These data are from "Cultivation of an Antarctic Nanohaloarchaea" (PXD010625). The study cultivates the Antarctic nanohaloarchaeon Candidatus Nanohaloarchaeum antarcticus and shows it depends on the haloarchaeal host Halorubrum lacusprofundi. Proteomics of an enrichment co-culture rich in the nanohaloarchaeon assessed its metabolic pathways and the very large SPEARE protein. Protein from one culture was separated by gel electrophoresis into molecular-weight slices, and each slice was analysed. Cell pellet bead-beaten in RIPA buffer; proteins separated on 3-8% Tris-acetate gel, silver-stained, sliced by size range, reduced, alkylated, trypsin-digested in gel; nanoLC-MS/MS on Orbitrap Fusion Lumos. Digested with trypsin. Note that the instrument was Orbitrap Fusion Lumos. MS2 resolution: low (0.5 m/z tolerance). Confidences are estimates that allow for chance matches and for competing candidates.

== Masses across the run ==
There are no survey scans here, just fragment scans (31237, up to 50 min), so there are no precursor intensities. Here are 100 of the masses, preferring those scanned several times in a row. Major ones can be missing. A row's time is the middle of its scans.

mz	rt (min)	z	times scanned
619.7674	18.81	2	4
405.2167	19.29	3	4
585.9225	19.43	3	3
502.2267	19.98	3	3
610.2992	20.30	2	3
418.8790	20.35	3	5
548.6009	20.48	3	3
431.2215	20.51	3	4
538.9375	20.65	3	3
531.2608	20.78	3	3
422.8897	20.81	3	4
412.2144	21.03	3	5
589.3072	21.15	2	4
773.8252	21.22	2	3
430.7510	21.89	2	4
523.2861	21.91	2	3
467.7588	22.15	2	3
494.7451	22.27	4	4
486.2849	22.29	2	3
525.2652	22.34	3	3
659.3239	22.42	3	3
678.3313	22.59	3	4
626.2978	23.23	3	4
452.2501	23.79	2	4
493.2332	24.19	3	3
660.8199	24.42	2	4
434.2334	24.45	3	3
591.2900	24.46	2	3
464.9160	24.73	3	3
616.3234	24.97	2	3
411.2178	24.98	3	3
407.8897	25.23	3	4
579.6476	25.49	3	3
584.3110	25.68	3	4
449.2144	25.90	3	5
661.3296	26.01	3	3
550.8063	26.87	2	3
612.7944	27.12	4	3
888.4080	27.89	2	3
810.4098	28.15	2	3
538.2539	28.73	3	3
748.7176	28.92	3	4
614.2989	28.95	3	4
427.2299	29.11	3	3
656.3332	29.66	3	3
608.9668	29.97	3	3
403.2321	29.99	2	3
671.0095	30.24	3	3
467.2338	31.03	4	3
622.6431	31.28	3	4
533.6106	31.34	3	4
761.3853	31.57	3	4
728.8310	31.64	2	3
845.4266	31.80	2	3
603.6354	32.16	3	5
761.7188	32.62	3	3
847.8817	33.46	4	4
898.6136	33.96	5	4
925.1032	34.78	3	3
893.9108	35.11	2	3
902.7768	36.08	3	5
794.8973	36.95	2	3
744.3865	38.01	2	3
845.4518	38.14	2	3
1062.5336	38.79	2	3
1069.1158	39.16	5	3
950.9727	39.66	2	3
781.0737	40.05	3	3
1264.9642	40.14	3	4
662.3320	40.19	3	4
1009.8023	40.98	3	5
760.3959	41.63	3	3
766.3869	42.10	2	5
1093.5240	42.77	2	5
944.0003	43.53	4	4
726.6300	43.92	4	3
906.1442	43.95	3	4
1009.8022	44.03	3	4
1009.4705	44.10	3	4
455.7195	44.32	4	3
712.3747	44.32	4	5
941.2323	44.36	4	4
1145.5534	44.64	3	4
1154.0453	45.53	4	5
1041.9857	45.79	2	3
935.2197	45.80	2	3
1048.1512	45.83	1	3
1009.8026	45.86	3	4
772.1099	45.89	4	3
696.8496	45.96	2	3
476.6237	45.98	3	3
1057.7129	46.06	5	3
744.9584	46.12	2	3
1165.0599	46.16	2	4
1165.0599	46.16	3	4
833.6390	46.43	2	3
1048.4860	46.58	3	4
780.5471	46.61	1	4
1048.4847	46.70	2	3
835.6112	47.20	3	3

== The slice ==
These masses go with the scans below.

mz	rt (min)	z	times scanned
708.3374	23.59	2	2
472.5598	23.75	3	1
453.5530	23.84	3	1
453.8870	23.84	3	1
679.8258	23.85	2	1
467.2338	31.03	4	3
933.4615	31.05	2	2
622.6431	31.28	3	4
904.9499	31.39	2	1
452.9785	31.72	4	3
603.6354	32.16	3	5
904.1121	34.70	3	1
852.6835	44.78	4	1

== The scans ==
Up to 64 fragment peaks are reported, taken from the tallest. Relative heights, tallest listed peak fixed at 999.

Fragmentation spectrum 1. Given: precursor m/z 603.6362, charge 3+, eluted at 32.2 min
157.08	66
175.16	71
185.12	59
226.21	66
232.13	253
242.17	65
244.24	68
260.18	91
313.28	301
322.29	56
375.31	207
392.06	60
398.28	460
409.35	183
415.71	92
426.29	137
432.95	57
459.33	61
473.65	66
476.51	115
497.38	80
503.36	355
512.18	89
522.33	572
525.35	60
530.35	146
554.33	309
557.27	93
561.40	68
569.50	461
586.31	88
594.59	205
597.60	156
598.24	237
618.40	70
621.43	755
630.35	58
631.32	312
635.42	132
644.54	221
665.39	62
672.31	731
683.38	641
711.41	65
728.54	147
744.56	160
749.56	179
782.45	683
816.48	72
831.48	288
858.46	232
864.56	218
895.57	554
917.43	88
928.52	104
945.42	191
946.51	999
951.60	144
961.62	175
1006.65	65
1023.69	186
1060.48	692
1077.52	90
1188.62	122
Likeliest peptide: AAREEDWSDKVLSFR [99%]
Identified fragments: y1-H2O = 157.08, y1 = 175.16, y2 = 322.29, y6++ = 375.31, y3 = 409.35, y7++ = 432.95, y8++ = 476.51, y4 = 522.33, b5 = 557.27, y9++ = 569.50, y5 = 621.43, b11-H2O++ = 635.42, b11++ = 644.54, b6 = 672.31, b13++ = 744.56, y6 = 749.56, b7 = 858.46, y7 = 864.56, b8 = 945.42, y8 = 951.60, b9 = 1060.48, b10 = 1188.62

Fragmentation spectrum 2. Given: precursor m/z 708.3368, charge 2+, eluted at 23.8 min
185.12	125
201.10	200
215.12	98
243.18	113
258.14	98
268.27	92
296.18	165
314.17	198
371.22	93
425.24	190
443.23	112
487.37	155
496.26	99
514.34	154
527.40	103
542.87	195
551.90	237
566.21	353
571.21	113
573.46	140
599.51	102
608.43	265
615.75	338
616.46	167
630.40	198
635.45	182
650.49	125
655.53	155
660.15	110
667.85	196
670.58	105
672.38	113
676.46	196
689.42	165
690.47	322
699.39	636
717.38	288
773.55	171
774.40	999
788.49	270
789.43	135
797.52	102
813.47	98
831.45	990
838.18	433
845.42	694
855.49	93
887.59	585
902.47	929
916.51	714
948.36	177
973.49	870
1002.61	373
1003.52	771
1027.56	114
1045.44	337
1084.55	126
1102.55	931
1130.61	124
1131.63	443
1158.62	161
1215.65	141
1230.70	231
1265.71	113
Likeliest peptide: EAIEAAGGSGGFH(+57.02)R [70%] or none of these [30%]
Identified fragments: b2 = 201.10, b3-H2O = 296.18, b3 = 314.17, b4-H2O = 425.24, b4 = 443.23, y10++ = 487.37, b5-H2O = 496.26, b5 = 514.34, y11++ = 551.90, y4 = 573.46, y12++ = 608.43, y5 = 630.40, y6 = 717.38, y7 = 774.40, y8 = 831.45, y9 = 902.47, y10 = 973.49, y11-H2O = 1084.55, y11 = 1102.55, y12 = 1215.65

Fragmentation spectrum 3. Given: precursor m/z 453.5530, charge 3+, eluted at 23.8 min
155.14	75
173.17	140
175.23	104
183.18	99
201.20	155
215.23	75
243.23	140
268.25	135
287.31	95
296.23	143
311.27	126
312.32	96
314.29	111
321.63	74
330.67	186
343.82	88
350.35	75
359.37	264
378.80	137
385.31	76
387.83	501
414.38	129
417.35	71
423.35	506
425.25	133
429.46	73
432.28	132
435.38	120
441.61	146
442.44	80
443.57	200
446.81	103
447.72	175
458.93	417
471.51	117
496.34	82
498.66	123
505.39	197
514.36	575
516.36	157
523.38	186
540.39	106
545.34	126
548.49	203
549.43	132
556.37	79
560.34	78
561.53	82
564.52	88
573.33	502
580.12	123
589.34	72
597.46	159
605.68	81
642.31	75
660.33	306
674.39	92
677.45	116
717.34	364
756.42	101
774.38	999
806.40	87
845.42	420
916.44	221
Likeliest peptide: EAIEAAGGSGGFHR [99%]
Identified fragments: a2 = 173.17, y1 = 175.23, b2 = 201.20, y5++ = 287.31, b3 = 314.29, b7++ = 321.63, y6++ = 330.67, y7++ = 359.37, y8++ = 387.83, y9++ = 423.35, b4-H2O = 425.25, precursor-H2O+++ = 447.72, y10++ = 458.93, b5 = 514.36, y4 = 516.36, y11++ = 523.38, y5-NH3 = 556.37, y5 = 573.33, y12++ = 580.12, y6 = 660.33, y7 = 717.34, y8-H2O = 756.42, y8 = 774.38, y9 = 845.42, y10 = 916.44

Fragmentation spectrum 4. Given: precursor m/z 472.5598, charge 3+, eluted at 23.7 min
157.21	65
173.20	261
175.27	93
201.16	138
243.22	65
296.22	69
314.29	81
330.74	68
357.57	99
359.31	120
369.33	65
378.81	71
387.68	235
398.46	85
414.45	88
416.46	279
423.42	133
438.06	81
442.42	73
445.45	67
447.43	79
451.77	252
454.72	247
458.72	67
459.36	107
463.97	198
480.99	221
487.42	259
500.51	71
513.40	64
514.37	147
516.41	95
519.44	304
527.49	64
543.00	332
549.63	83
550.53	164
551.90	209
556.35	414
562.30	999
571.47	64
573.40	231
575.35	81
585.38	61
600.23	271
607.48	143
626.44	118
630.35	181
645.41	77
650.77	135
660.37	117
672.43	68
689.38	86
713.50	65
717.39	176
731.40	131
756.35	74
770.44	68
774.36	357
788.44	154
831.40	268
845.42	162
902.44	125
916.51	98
Likeliest peptide: EAIE(+57.02)AAGGSGGFHR [40%] or EAIEAAGGSGGFH(+57.02)R [30%] or none of these [30%]
The fragments leave the site open.
Identified fragments, assuming the first: a2 = 173.20, y1 = 175.27, b2 = 201.16, b3-H2O = 296.22, b3 = 314.29, y6++ = 330.74, y7++ = 359.31, y8++ = 387.68, y9++ = 423.42, y10++ = 458.72, y3 = 459.36, y4 = 516.41, y11-H2O++ = 543.00, y11++ = 551.90, y5-NH3 = 556.35, y5 = 573.40, y6 = 660.37, y7 = 717.39, b8 = 756.35, y8 = 774.36, y9 = 845.42, y10 = 916.51

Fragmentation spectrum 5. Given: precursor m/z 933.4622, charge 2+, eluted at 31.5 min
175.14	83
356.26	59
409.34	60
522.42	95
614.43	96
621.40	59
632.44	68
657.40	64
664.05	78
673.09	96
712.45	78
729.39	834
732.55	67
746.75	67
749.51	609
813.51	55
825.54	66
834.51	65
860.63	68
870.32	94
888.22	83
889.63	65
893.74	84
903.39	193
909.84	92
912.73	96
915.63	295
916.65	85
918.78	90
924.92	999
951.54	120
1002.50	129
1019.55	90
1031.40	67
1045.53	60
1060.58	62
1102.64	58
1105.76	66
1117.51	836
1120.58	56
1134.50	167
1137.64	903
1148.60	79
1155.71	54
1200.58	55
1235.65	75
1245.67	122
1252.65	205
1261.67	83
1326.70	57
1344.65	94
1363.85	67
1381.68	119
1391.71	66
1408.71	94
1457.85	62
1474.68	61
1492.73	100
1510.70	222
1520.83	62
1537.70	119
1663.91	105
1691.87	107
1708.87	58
Compared with scan 1, the neutral mass is about 57.02 Da heavier. Shared peaks include that scan's y1, y3, y4, y5, y6 and y8. Moved by the same mass: scan 1's b5 to 614.43, b6 to 729.39, b7 to 915.63, b8 to 1002.50, b9 to 1117.51.
Likeliest peptide: (+57.02)-AAREEDWSDKVLSFR [65%] or none of these [35%]
Identified fragments: y1 = 175.14, b3 = 356.26, y3 = 409.34, y4 = 522.42, b5 = 614.43, y5 = 621.40, b11++ = 673.09, b6-NH3 = 712.45, b6 = 729.39, y6-NH3 = 732.55, y6 = 749.51, y14-H2O++ = 860.63, b7 = 915.63, b7 13C = 916.65, precursor-H2O++ = 924.92, y8 = 951.54, b8 = 1002.50, b9 = 1117.51, y9-NH3 = 1120.58, y9 = 1137.64, y10-NH3 = 1235.65, b10 = 1245.67, y10 = 1252.65, b11-H2O = 1326.70, b11 = 1344.65, y11-H2O = 1363.85, y11 = 1381.68, b12 = 1457.85, y12-H2O = 1492.73, y12 = 1510.70, a14 = 1663.91, b14 = 1691.87

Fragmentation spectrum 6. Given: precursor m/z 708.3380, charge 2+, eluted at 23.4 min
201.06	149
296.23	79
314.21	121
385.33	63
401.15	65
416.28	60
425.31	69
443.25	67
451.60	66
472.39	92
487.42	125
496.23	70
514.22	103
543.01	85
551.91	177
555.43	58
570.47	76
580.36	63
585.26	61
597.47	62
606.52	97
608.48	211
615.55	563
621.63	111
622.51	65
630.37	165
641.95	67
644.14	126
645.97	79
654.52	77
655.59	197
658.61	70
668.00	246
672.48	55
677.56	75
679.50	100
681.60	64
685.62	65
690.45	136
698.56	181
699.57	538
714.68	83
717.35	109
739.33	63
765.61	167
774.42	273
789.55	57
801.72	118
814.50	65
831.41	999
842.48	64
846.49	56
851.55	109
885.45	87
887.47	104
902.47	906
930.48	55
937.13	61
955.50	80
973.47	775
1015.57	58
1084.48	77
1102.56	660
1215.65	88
Compared with scan 3, this peptide measures about 57.02 Da heavier. The peaks in common include scan 3's b2, b3 and b5. Moved by the same mass, divided by the ion's charge: scan 3's y5 to 630.37, y6 to 717.35, y7 to 774.42, y8 to 831.41, y8++ to 416.28.
Likeliest peptide: EAIEAAGGSGGFH(+57.02)R [70%] or none of these [30%]
Identified fragments: b2 = 201.06, b3-H2O = 296.23, b3 = 314.21, y8++ = 416.28, b4-H2O = 425.31, b4 = 443.25, y10++ = 487.42, b5-H2O = 496.23, b5 = 514.22, y11-H2O++ = 543.01, y11++ = 551.91, b6 = 585.26, y12++ = 608.48, y5 = 630.37, y13++ = 644.14, precursor-H2O++ = 699.57, y6 = 717.35, y7 = 774.42, y8 = 831.41, y9-NH3 = 885.45, y9 = 902.47, y10-H2O = 955.50, y10 = 973.47, y11-H2O = 1084.48, y11 = 1102.56, y12 = 1215.65

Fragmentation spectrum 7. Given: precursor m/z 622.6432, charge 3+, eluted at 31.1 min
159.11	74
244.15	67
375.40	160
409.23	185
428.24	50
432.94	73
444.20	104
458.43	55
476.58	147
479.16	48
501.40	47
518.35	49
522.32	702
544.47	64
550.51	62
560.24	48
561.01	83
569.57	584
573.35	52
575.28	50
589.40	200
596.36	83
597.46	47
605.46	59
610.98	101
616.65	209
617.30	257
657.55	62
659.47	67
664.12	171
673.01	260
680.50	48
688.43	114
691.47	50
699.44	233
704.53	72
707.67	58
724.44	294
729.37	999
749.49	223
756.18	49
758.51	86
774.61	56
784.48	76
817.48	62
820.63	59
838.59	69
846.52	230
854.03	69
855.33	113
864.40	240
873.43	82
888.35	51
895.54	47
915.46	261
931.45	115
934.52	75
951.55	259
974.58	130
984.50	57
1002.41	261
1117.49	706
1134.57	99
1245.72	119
Likeliest peptide: AAREE(+57.02)DWSDKVLSFR [35%] or AAREED(+57.02)WSDKVLSFR [25%] or AARE(+57.02)EDWSDKVLSFR [15%] or none of these [25%]
The fragments leave the site open.
Identified fragments, assuming the first: imm. W = 159.11, y6++ = 375.40, y3 = 409.23, b4 = 428.24, y7++ = 432.94, b7++ = 458.43, y8++ = 476.58, y4 = 522.32, y9++ = 569.57, b5-H2O = 596.36, precursor-H2O+++ = 616.65, b11++ = 673.01, b6 or b12++ = 729.37, y6 = 749.49, y12++ = 784.48, b14++ or y7-H2O = 846.52, y7 = 864.40, b7 = 915.46, y8-NH3 = 934.52, y8 = 951.55, b8-H2O = 984.50, b8 = 1002.41, b9 = 1117.49, b10 = 1245.72

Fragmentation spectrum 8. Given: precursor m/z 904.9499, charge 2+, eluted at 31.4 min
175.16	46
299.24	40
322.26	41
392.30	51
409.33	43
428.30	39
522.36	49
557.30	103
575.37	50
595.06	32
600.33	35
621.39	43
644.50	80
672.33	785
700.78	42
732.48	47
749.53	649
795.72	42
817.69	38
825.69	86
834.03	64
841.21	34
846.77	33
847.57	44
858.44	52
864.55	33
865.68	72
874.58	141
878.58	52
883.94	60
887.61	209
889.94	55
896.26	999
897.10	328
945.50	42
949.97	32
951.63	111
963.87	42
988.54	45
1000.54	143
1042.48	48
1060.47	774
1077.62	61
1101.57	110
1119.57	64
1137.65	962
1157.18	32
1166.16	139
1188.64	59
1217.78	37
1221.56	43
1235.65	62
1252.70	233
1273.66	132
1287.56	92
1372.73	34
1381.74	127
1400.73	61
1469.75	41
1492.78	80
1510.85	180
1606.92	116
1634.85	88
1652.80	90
The same neutral mass as scan 1, at another charge. Recurring here: scan 1's y1, y2, y3, y4, y5, y6, y7 and y8.
Likeliest peptide: AAREEDWSDKVLSFR [99%]
Identified fragments: y1 = 175.16, b3 = 299.24, y2 = 322.26, y3-NH3 = 392.30, y3 = 409.33, b4 = 428.30, y4 = 522.36, b5 = 557.30, y5 = 621.39, b6 = 672.33, y6-NH3 = 732.48, y6 = 749.53, y13++ = 834.03, y7-NH3 = 847.57, b7 = 858.44, y7 = 864.55, precursor-H2O++ = 896.26, b8 = 945.50, y8 = 951.63, b9-H2O = 1042.48, b9 = 1060.47, y9-H2O = 1119.57, y9 = 1137.65, b10 = 1188.64, y10-NH3 = 1235.65, y10 = 1252.70, b11 = 1287.56, a12 = 1372.73, y11 = 1381.74, b12 = 1400.73, b13-H2O = 1469.75, y12-H2O = 1492.78, y12 = 1510.85, a14 = 1606.92, b14 = 1634.85

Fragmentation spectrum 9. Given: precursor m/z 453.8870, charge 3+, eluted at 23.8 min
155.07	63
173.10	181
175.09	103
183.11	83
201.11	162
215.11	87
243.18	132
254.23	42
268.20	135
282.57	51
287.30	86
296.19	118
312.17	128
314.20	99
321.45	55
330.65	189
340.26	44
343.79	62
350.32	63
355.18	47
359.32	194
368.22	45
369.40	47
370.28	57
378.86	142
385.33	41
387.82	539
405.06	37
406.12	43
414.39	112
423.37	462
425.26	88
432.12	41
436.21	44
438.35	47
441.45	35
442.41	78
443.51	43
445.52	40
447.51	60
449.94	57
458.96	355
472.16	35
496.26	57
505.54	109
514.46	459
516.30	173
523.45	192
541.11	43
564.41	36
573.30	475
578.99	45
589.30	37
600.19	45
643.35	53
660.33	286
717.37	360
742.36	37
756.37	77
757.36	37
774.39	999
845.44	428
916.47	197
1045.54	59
Likeliest peptide: EAIEAAGGSGGFHR with an M+1 precursor [99%]
Identified fragments: a2 = 173.10, y1 = 175.09, b2-H2O = 183.11, b2 = 201.11, y5++ = 287.30, b3-H2O = 296.19, y2 = 312.17, b3 = 314.20, y6++ = 330.65, y7++ = 359.32, y8-H2O++ = 378.86, y8++ = 387.82, y9-H2O++ = 414.39, y9++ = 423.37, b4-H2O = 425.26, y10++ = 458.96, b5-H2O = 496.26, y11-H2O++ or b5 = 514.46, y4 = 516.30, y11++ = 523.45, y5 = 573.30, y6-NH3 = 643.35, y6 = 660.33, y7 = 717.37, y8-H2O = 756.37, y8 = 774.39, y9 = 845.44, y10 = 916.47, y11 = 1045.54

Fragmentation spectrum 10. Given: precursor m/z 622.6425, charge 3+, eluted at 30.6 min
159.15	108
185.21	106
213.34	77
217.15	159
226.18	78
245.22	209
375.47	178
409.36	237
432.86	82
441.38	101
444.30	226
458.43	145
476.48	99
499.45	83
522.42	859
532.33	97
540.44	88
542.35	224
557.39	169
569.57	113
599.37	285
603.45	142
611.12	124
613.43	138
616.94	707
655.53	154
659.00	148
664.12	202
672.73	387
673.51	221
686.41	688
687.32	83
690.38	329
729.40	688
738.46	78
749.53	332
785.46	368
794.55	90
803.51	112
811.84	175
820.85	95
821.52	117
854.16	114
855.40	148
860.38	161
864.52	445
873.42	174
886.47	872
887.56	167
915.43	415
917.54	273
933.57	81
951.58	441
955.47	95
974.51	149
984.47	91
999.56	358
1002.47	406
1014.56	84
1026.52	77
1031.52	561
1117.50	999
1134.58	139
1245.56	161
Compared with scan 1, the neutral mass is about 57.02 Da heavier. The peaks in common include scan 1's y4, y6, y6++, y7, y7++, y8, y8++ and y9++. Shifted by that mass, divided by the ion's charge: scan 1's b7 to 915.43, b8 to 1002.47, b9 to 1117.50, b10 to 1245.56, b11++ to 672.73.
Likeliest peptide: AAREED(+57.02)WSDKVLSFR [85%] or none of these [15%]
Identified fragments: imm. W = 159.15, y6++ = 375.47, y3 = 409.36, y7++ = 432.86, b7++ = 458.43, y8++ = 476.48, y4 = 522.42, b5 = 557.39, y9++ = 569.57, y5-H2O = 603.45, precursor-H2O+++ = 616.94, y10++ = 655.53, b11++ = 672.73, b6 or b12++ = 729.40, y6 = 749.53, y7 = 864.52, b7 = 915.43, y8-H2O = 933.57, y8 = 951.58, b8-H2O = 984.47, b8 = 1002.47, b9 = 1117.50, b10 = 1245.56

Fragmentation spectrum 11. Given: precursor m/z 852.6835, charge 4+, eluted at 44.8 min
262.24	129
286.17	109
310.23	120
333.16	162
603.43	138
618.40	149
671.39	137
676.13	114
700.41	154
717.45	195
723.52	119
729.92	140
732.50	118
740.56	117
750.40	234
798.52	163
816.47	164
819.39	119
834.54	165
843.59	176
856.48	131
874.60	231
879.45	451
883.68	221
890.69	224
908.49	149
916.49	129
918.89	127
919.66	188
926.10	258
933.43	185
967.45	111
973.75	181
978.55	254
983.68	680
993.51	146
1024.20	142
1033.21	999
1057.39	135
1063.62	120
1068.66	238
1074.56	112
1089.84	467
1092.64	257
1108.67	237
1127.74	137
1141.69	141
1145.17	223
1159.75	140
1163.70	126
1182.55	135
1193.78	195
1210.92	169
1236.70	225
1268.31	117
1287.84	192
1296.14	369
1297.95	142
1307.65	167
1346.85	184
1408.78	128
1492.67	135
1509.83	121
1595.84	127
Likeliest peptide: FNAVDAVVGNDQLVDAAIDMLKEANAGKLDYK [99%]
Identified fragments: b2 = 262.24, y2 = 310.23, b3 = 333.16, b6 = 618.40, b7-NH3 = 700.41, b7 = 717.45, y6 = 723.52, b8-H2O or y14++ = 798.52, b8 = 816.47, b9-NH3 = 856.48, y16++ = 890.69, y8 = 908.49, y17++ = 926.10, y18++ = 983.68, y19++ = 1033.21, a11 = 1074.56, y20++ = 1089.84, y10 = 1108.67, b22-H2O++ = 1141.69, y11 = 1236.70, y23++ = 1268.31, b25++ = 1307.65, b29++ = 1492.67, y14 = 1595.84

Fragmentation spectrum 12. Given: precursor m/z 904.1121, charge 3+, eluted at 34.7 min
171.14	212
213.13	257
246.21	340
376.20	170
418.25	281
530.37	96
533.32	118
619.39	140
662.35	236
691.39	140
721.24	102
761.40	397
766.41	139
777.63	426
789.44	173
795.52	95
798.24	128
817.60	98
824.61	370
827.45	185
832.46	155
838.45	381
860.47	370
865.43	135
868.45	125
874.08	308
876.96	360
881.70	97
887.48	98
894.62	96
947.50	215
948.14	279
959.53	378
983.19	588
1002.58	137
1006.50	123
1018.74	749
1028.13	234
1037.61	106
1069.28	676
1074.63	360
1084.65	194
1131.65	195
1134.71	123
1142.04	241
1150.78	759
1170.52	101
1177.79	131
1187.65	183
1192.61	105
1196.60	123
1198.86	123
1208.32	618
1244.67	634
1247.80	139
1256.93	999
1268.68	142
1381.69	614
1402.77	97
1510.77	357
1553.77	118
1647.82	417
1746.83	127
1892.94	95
Likeliest peptide: VVPDYTAAFVHEHGLDVVVEDGDAR [99%]
Identified fragments: a2 = 171.14, y2 = 246.21, y4 = 418.25, y5 = 533.32, y6 = 662.35, y13++ = 691.39, y7 = 761.40, a8 = 789.44, b8 = 817.60, y15++ = 824.61, y23+++ = 838.45, y8 = 860.47, y16++ = 874.08, y17++ = 947.50, y9 = 959.53, y18++ = 983.19, y19++ = 1018.74, y20++ = 1069.28, y10 = 1074.63, y21++ = 1150.78, y11-NH3 = 1170.52, y11 = 1187.65, y22++ = 1208.32, y12 = 1244.67, y23-H2O++ = 1247.80, y23++ = 1256.93, b24++ = 1268.68, y13 = 1381.69, y14 = 1510.77, y15 = 1647.82, y16 = 1746.83

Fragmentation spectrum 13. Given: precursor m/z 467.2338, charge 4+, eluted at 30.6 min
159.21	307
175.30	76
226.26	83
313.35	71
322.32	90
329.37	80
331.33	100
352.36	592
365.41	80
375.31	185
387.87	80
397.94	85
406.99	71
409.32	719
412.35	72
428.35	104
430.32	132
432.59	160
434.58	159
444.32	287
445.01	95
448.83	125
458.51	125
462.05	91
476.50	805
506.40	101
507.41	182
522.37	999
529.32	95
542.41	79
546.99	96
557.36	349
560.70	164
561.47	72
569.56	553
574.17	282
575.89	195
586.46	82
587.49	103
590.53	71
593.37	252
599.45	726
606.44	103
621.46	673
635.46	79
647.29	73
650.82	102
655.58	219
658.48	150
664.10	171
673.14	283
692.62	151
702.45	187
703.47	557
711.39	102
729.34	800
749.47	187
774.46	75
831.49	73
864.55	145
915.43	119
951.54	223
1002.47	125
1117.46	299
Same neutral mass as scan 10, in a different charge state and at about the same time. Shared peaks include scan 10's y4, y6, y6++, y7, y8, y8++, y9++ and y10++.
Likeliest peptide: AAREED(+57.02)WSDKVLSFR [85%] or none of these [15%]
Identified fragments: imm. W = 159.21, y1 = 175.30, y2 = 322.32, b6++ = 365.41, y6++ = 375.31, y3 = 409.32, b4 = 428.35, b7++ = 458.51, y8++ = 476.50, y4 = 522.37, a5 = 529.32, b5 = 557.36, y9++ = 569.56, y14+++ = 599.45, y5 = 621.46, y10++ = 655.58, b11++ = 673.14, b6 = 729.34, y6 = 749.47, y7 = 864.55, b7 = 915.43, y8 = 951.54, b8 = 1002.47, b9 = 1117.46

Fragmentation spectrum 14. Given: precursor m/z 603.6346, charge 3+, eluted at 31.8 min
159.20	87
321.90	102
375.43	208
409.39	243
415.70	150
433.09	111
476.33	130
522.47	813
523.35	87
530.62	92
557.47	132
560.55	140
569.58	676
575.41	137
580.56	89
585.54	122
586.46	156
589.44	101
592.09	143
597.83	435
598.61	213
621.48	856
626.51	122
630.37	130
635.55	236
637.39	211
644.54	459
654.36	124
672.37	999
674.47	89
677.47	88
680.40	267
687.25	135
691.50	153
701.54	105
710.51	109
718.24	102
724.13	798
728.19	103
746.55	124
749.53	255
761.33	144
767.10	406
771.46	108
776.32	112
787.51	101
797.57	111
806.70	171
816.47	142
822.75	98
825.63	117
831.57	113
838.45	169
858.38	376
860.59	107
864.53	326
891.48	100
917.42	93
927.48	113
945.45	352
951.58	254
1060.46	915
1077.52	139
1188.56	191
The same neutral mass as scan 8, at another charge and at about the same time. Shared peaks include that scan's b9, b10, y3, y4, y5, y6, y7 and y8.
Likeliest peptide: AAREEDWSDKVLSFR [99%]
Identified fragments: imm. W = 159.20, y6++ = 375.43, y3 = 409.39, y7++ = 433.09, y8++ = 476.33, y4 = 522.47, y4 13C = 523.35, b9++ = 530.62, b5 = 557.47, y9++ = 569.58, precursor-H2O+++ = 597.83, y5 = 621.48, b11-H2O++ = 635.55, b11++ = 644.54, b6-H2O = 654.36, b6 = 672.37, y11++ = 691.50, y6 = 749.53, b7 = 858.38, y14-H2O++ = 860.59, y7 = 864.53, b8-H2O = 927.48, b8 = 945.45, y8 = 951.58, b9 = 1060.46, b10 = 1188.56

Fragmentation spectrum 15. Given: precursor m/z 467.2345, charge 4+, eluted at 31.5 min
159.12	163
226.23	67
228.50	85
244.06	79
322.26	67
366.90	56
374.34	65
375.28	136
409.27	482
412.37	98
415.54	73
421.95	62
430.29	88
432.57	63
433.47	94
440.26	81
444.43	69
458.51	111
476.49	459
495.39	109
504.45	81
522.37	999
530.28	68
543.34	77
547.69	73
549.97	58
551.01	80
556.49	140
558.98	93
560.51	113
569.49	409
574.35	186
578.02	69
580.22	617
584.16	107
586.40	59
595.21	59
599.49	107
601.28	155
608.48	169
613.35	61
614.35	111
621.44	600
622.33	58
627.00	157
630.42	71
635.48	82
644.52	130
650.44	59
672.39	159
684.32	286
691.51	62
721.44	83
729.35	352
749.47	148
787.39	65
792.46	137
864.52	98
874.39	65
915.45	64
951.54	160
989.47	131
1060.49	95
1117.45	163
Likeliest peptide: no confident match

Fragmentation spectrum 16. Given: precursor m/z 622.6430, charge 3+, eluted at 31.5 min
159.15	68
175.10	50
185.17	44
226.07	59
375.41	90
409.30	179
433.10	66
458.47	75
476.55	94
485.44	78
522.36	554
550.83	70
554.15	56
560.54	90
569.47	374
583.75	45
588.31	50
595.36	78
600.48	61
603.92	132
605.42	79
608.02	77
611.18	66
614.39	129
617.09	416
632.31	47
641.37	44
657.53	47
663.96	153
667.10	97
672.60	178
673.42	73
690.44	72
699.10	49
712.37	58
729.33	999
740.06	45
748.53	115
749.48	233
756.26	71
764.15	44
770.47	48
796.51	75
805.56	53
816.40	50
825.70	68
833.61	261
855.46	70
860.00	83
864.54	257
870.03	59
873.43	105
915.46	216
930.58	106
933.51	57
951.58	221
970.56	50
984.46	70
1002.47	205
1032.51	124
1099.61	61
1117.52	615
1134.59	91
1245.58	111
Likeliest peptide: (+57.02)-AAREEDWSDKVLSFR [25%] or AARE(+57.02)EDWSDKVLSFR [25%] or AAREE(+57.02)DWSDKVLSFR [10%] or none of these [40%]
The fragments leave the site open.
Identified fragments, assuming the first: imm. W = 159.15, y1 = 175.10, y6++ = 375.41, y3 = 409.30, y7++ = 433.10, b7++ = 458.47, y8++ = 476.55, b4 = 485.44, y4 = 522.36, y9-H2O++ = 560.54, y9++ = 569.47, b5 or b10-H2O++ = 614.39, precursor-H2O+++ = 617.09, b11-H2O++ = 663.96, b6-NH3 = 712.37, b6 = 729.33, y6 = 749.48, y7 = 864.54, b7 = 915.46, y8 = 951.58, b8-H2O = 984.46, b8 = 1002.47, b9 = 1117.52, b10 = 1245.58

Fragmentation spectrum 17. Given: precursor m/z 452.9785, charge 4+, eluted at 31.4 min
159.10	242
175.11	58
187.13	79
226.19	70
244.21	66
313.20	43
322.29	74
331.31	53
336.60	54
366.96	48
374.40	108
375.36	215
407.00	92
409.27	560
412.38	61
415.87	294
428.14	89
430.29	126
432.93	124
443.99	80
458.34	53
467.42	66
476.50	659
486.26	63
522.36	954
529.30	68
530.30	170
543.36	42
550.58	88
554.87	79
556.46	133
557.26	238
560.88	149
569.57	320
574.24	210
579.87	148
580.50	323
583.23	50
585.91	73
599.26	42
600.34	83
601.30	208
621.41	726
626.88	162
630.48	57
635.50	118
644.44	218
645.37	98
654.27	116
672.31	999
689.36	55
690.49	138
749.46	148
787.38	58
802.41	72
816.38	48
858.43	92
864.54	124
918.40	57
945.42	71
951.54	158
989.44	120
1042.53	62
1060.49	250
The same neutral mass as scan 8, at another charge and at about the same time. Recurring here: scan 8's y1, y2, y3, y4, y5, y6, y7 and y8.
Likeliest peptide: AAREEDWSDKVLSFR [99%]
Identified fragments: imm. W = 159.10, y1 = 175.11, y2 = 322.29, b6++ = 336.60, y6++ = 375.36, y3 = 409.27, b4 = 428.14, y7++ = 432.93, y8++ = 476.50, y4 = 522.36, a5 = 529.30, y13+++ = 556.46, b5 = 557.26, y9++ = 569.57, b10-H2O++ = 585.91, y5 = 621.41, y10++ = 626.88, b11-H2O++ = 635.50, b11++ = 644.44, b6-H2O = 654.27, b6 = 672.31, y6 = 749.46, b7 = 858.43, y7 = 864.54, b8 = 945.42, y8 = 951.54, b9-H2O = 1042.53, b9 = 1060.49

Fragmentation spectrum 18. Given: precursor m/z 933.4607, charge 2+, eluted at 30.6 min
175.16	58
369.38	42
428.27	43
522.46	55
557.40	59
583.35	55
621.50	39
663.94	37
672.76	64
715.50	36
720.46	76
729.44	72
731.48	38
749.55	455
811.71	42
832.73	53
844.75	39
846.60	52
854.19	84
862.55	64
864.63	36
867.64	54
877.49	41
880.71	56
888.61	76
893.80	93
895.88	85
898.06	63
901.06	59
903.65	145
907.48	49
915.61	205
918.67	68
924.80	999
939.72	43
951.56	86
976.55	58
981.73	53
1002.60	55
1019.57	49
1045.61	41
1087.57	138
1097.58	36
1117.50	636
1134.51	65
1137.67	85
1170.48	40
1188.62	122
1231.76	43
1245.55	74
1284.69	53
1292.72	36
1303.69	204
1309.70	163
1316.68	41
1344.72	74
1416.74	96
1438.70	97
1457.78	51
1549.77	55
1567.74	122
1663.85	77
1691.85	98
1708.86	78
The same neutral mass as scan 13, in a different charge state and at about the same time. The peaks in common include scan 13's b8, b9, y1, y4, y5, y6, y7 and y8.
Likeliest peptide: AAREED(+57.02)WSDKVLSFR [90%]
Identified fragments: y1 = 175.16, b4 = 428.27, y4 = 522.46, b5 = 557.40, y5 = 621.50, b6 = 729.44, y6-H2O = 731.48, y6 = 749.55, y13++ = 862.55, y7 = 864.63, y14++ = 898.06, b7 = 915.61, precursor-H2O++ = 924.80, y8 = 951.56, b8 = 1002.60, b9 = 1117.50, y9 = 1137.67, b10 = 1245.55, y10-NH3 = 1292.72, y10 = 1309.70, a11 = 1316.68, b11 = 1344.72, y11 = 1438.70, b12 = 1457.78, y12-H2O = 1549.77, y12 = 1567.74, a14 = 1663.85, b14 = 1691.85

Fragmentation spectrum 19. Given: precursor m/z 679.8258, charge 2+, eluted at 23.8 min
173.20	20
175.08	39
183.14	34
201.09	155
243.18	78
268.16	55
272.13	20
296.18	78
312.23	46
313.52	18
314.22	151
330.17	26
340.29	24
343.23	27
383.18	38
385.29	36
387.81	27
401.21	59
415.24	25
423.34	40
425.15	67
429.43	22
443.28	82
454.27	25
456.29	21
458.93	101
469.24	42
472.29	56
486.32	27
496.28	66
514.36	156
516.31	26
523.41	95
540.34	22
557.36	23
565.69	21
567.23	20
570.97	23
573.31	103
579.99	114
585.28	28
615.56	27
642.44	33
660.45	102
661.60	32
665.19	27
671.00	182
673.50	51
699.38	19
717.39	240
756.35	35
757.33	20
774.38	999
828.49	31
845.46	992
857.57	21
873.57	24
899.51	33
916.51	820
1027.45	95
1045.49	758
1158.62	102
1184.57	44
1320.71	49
Same neutral mass as scan 3, in a different charge state and at about the same time. Shared peaks include scan 3's y8, y8++, y9, y9++, y10, y10++, y11++ and y12++.
Likeliest peptide: EAIEAAGGSGGFHR [99%]
Identified fragments: a2 = 173.20, y1 = 175.08, b2-H2O = 183.14, b2 = 201.09, b3-H2O = 296.18, y2 = 312.23, b3 = 314.22, y8++ = 387.81, a4 = 415.24, y9++ = 423.34, b4 = 443.28, y10++ = 458.93, a5 = 486.32, b5-H2O = 496.28, b5 = 514.36, y4 = 516.31, y11++ = 523.41, a6 = 557.36, b6-H2O = 567.23, y5 = 573.31, y12++ = 579.99, b6 = 585.28, y6 = 660.45, y6 13C = 661.60, precursor-H2O++ = 671.00, y7 = 717.39, y8-H2O = 756.35, y8 = 774.38, y9-NH3 = 828.49, y9 = 845.46, y10-NH3 = 899.51, y10 = 916.51, y11-H2O = 1027.45, y11 = 1045.49, y12 = 1158.62, b13 = 1184.57

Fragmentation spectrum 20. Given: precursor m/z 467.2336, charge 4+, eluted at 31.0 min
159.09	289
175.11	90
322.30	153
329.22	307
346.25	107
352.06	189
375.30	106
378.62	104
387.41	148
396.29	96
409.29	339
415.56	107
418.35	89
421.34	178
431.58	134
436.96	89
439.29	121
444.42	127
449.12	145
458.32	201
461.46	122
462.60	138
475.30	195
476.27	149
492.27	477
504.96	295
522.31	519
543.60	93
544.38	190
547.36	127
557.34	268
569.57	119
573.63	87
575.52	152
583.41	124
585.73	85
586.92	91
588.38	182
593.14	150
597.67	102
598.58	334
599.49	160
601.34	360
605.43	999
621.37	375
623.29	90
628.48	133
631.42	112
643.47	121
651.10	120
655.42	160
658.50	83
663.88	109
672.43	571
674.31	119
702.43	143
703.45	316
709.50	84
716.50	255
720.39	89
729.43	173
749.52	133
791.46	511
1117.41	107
Likeliest peptide: AAREEDWSD(+57.02)KVLSFR [45%] or AAREED(+57.02)WSDKVLSFR [25%] or none of these [30%]
The fragments leave the site open.
Identified fragments, assuming the first: imm. W = 159.09, y1 = 175.11, y2 = 322.30, y3 = 409.29, y7++ = 461.46, y8++ = 504.96, y4 = 522.31, b5 = 557.34, y13+++ = 575.52, y5 = 621.37, b10++ = 623.29, y10++ or b6-NH3 = 655.42, b6 = 672.43, b12++ = 729.43, y6 = 749.52, b9 = 1117.41

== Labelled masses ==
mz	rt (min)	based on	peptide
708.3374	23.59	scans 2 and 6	EAIEAAGGSGGFH(+57.02)R (uncertain)
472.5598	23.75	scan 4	EAIE(+57.02)AAGGSGGFHR (only a guess)
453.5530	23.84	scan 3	EAIEAAGGSGGFHR
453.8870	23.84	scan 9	EAIEAAGGSGGFHR with an M+1 precursor
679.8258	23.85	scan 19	EAIEAAGGSGGFHR
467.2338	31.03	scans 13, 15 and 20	AAREED(+57.02)WSDKVLSFR
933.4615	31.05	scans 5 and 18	AAREED(+57.02)WSDKVLSFR
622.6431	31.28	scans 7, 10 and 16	AAREED(+57.02)WSDKVLSFR
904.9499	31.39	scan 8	AAREEDWSDKVLSFR
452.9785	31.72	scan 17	AAREEDWSDKVLSFR
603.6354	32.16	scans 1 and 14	AAREEDWSDKVLSFR
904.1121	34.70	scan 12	VVPDYTAAFVHEHGLDVVVEDGDAR
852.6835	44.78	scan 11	FNAVDAVVGNDQLVDAAIDMLKEANAGKLDYK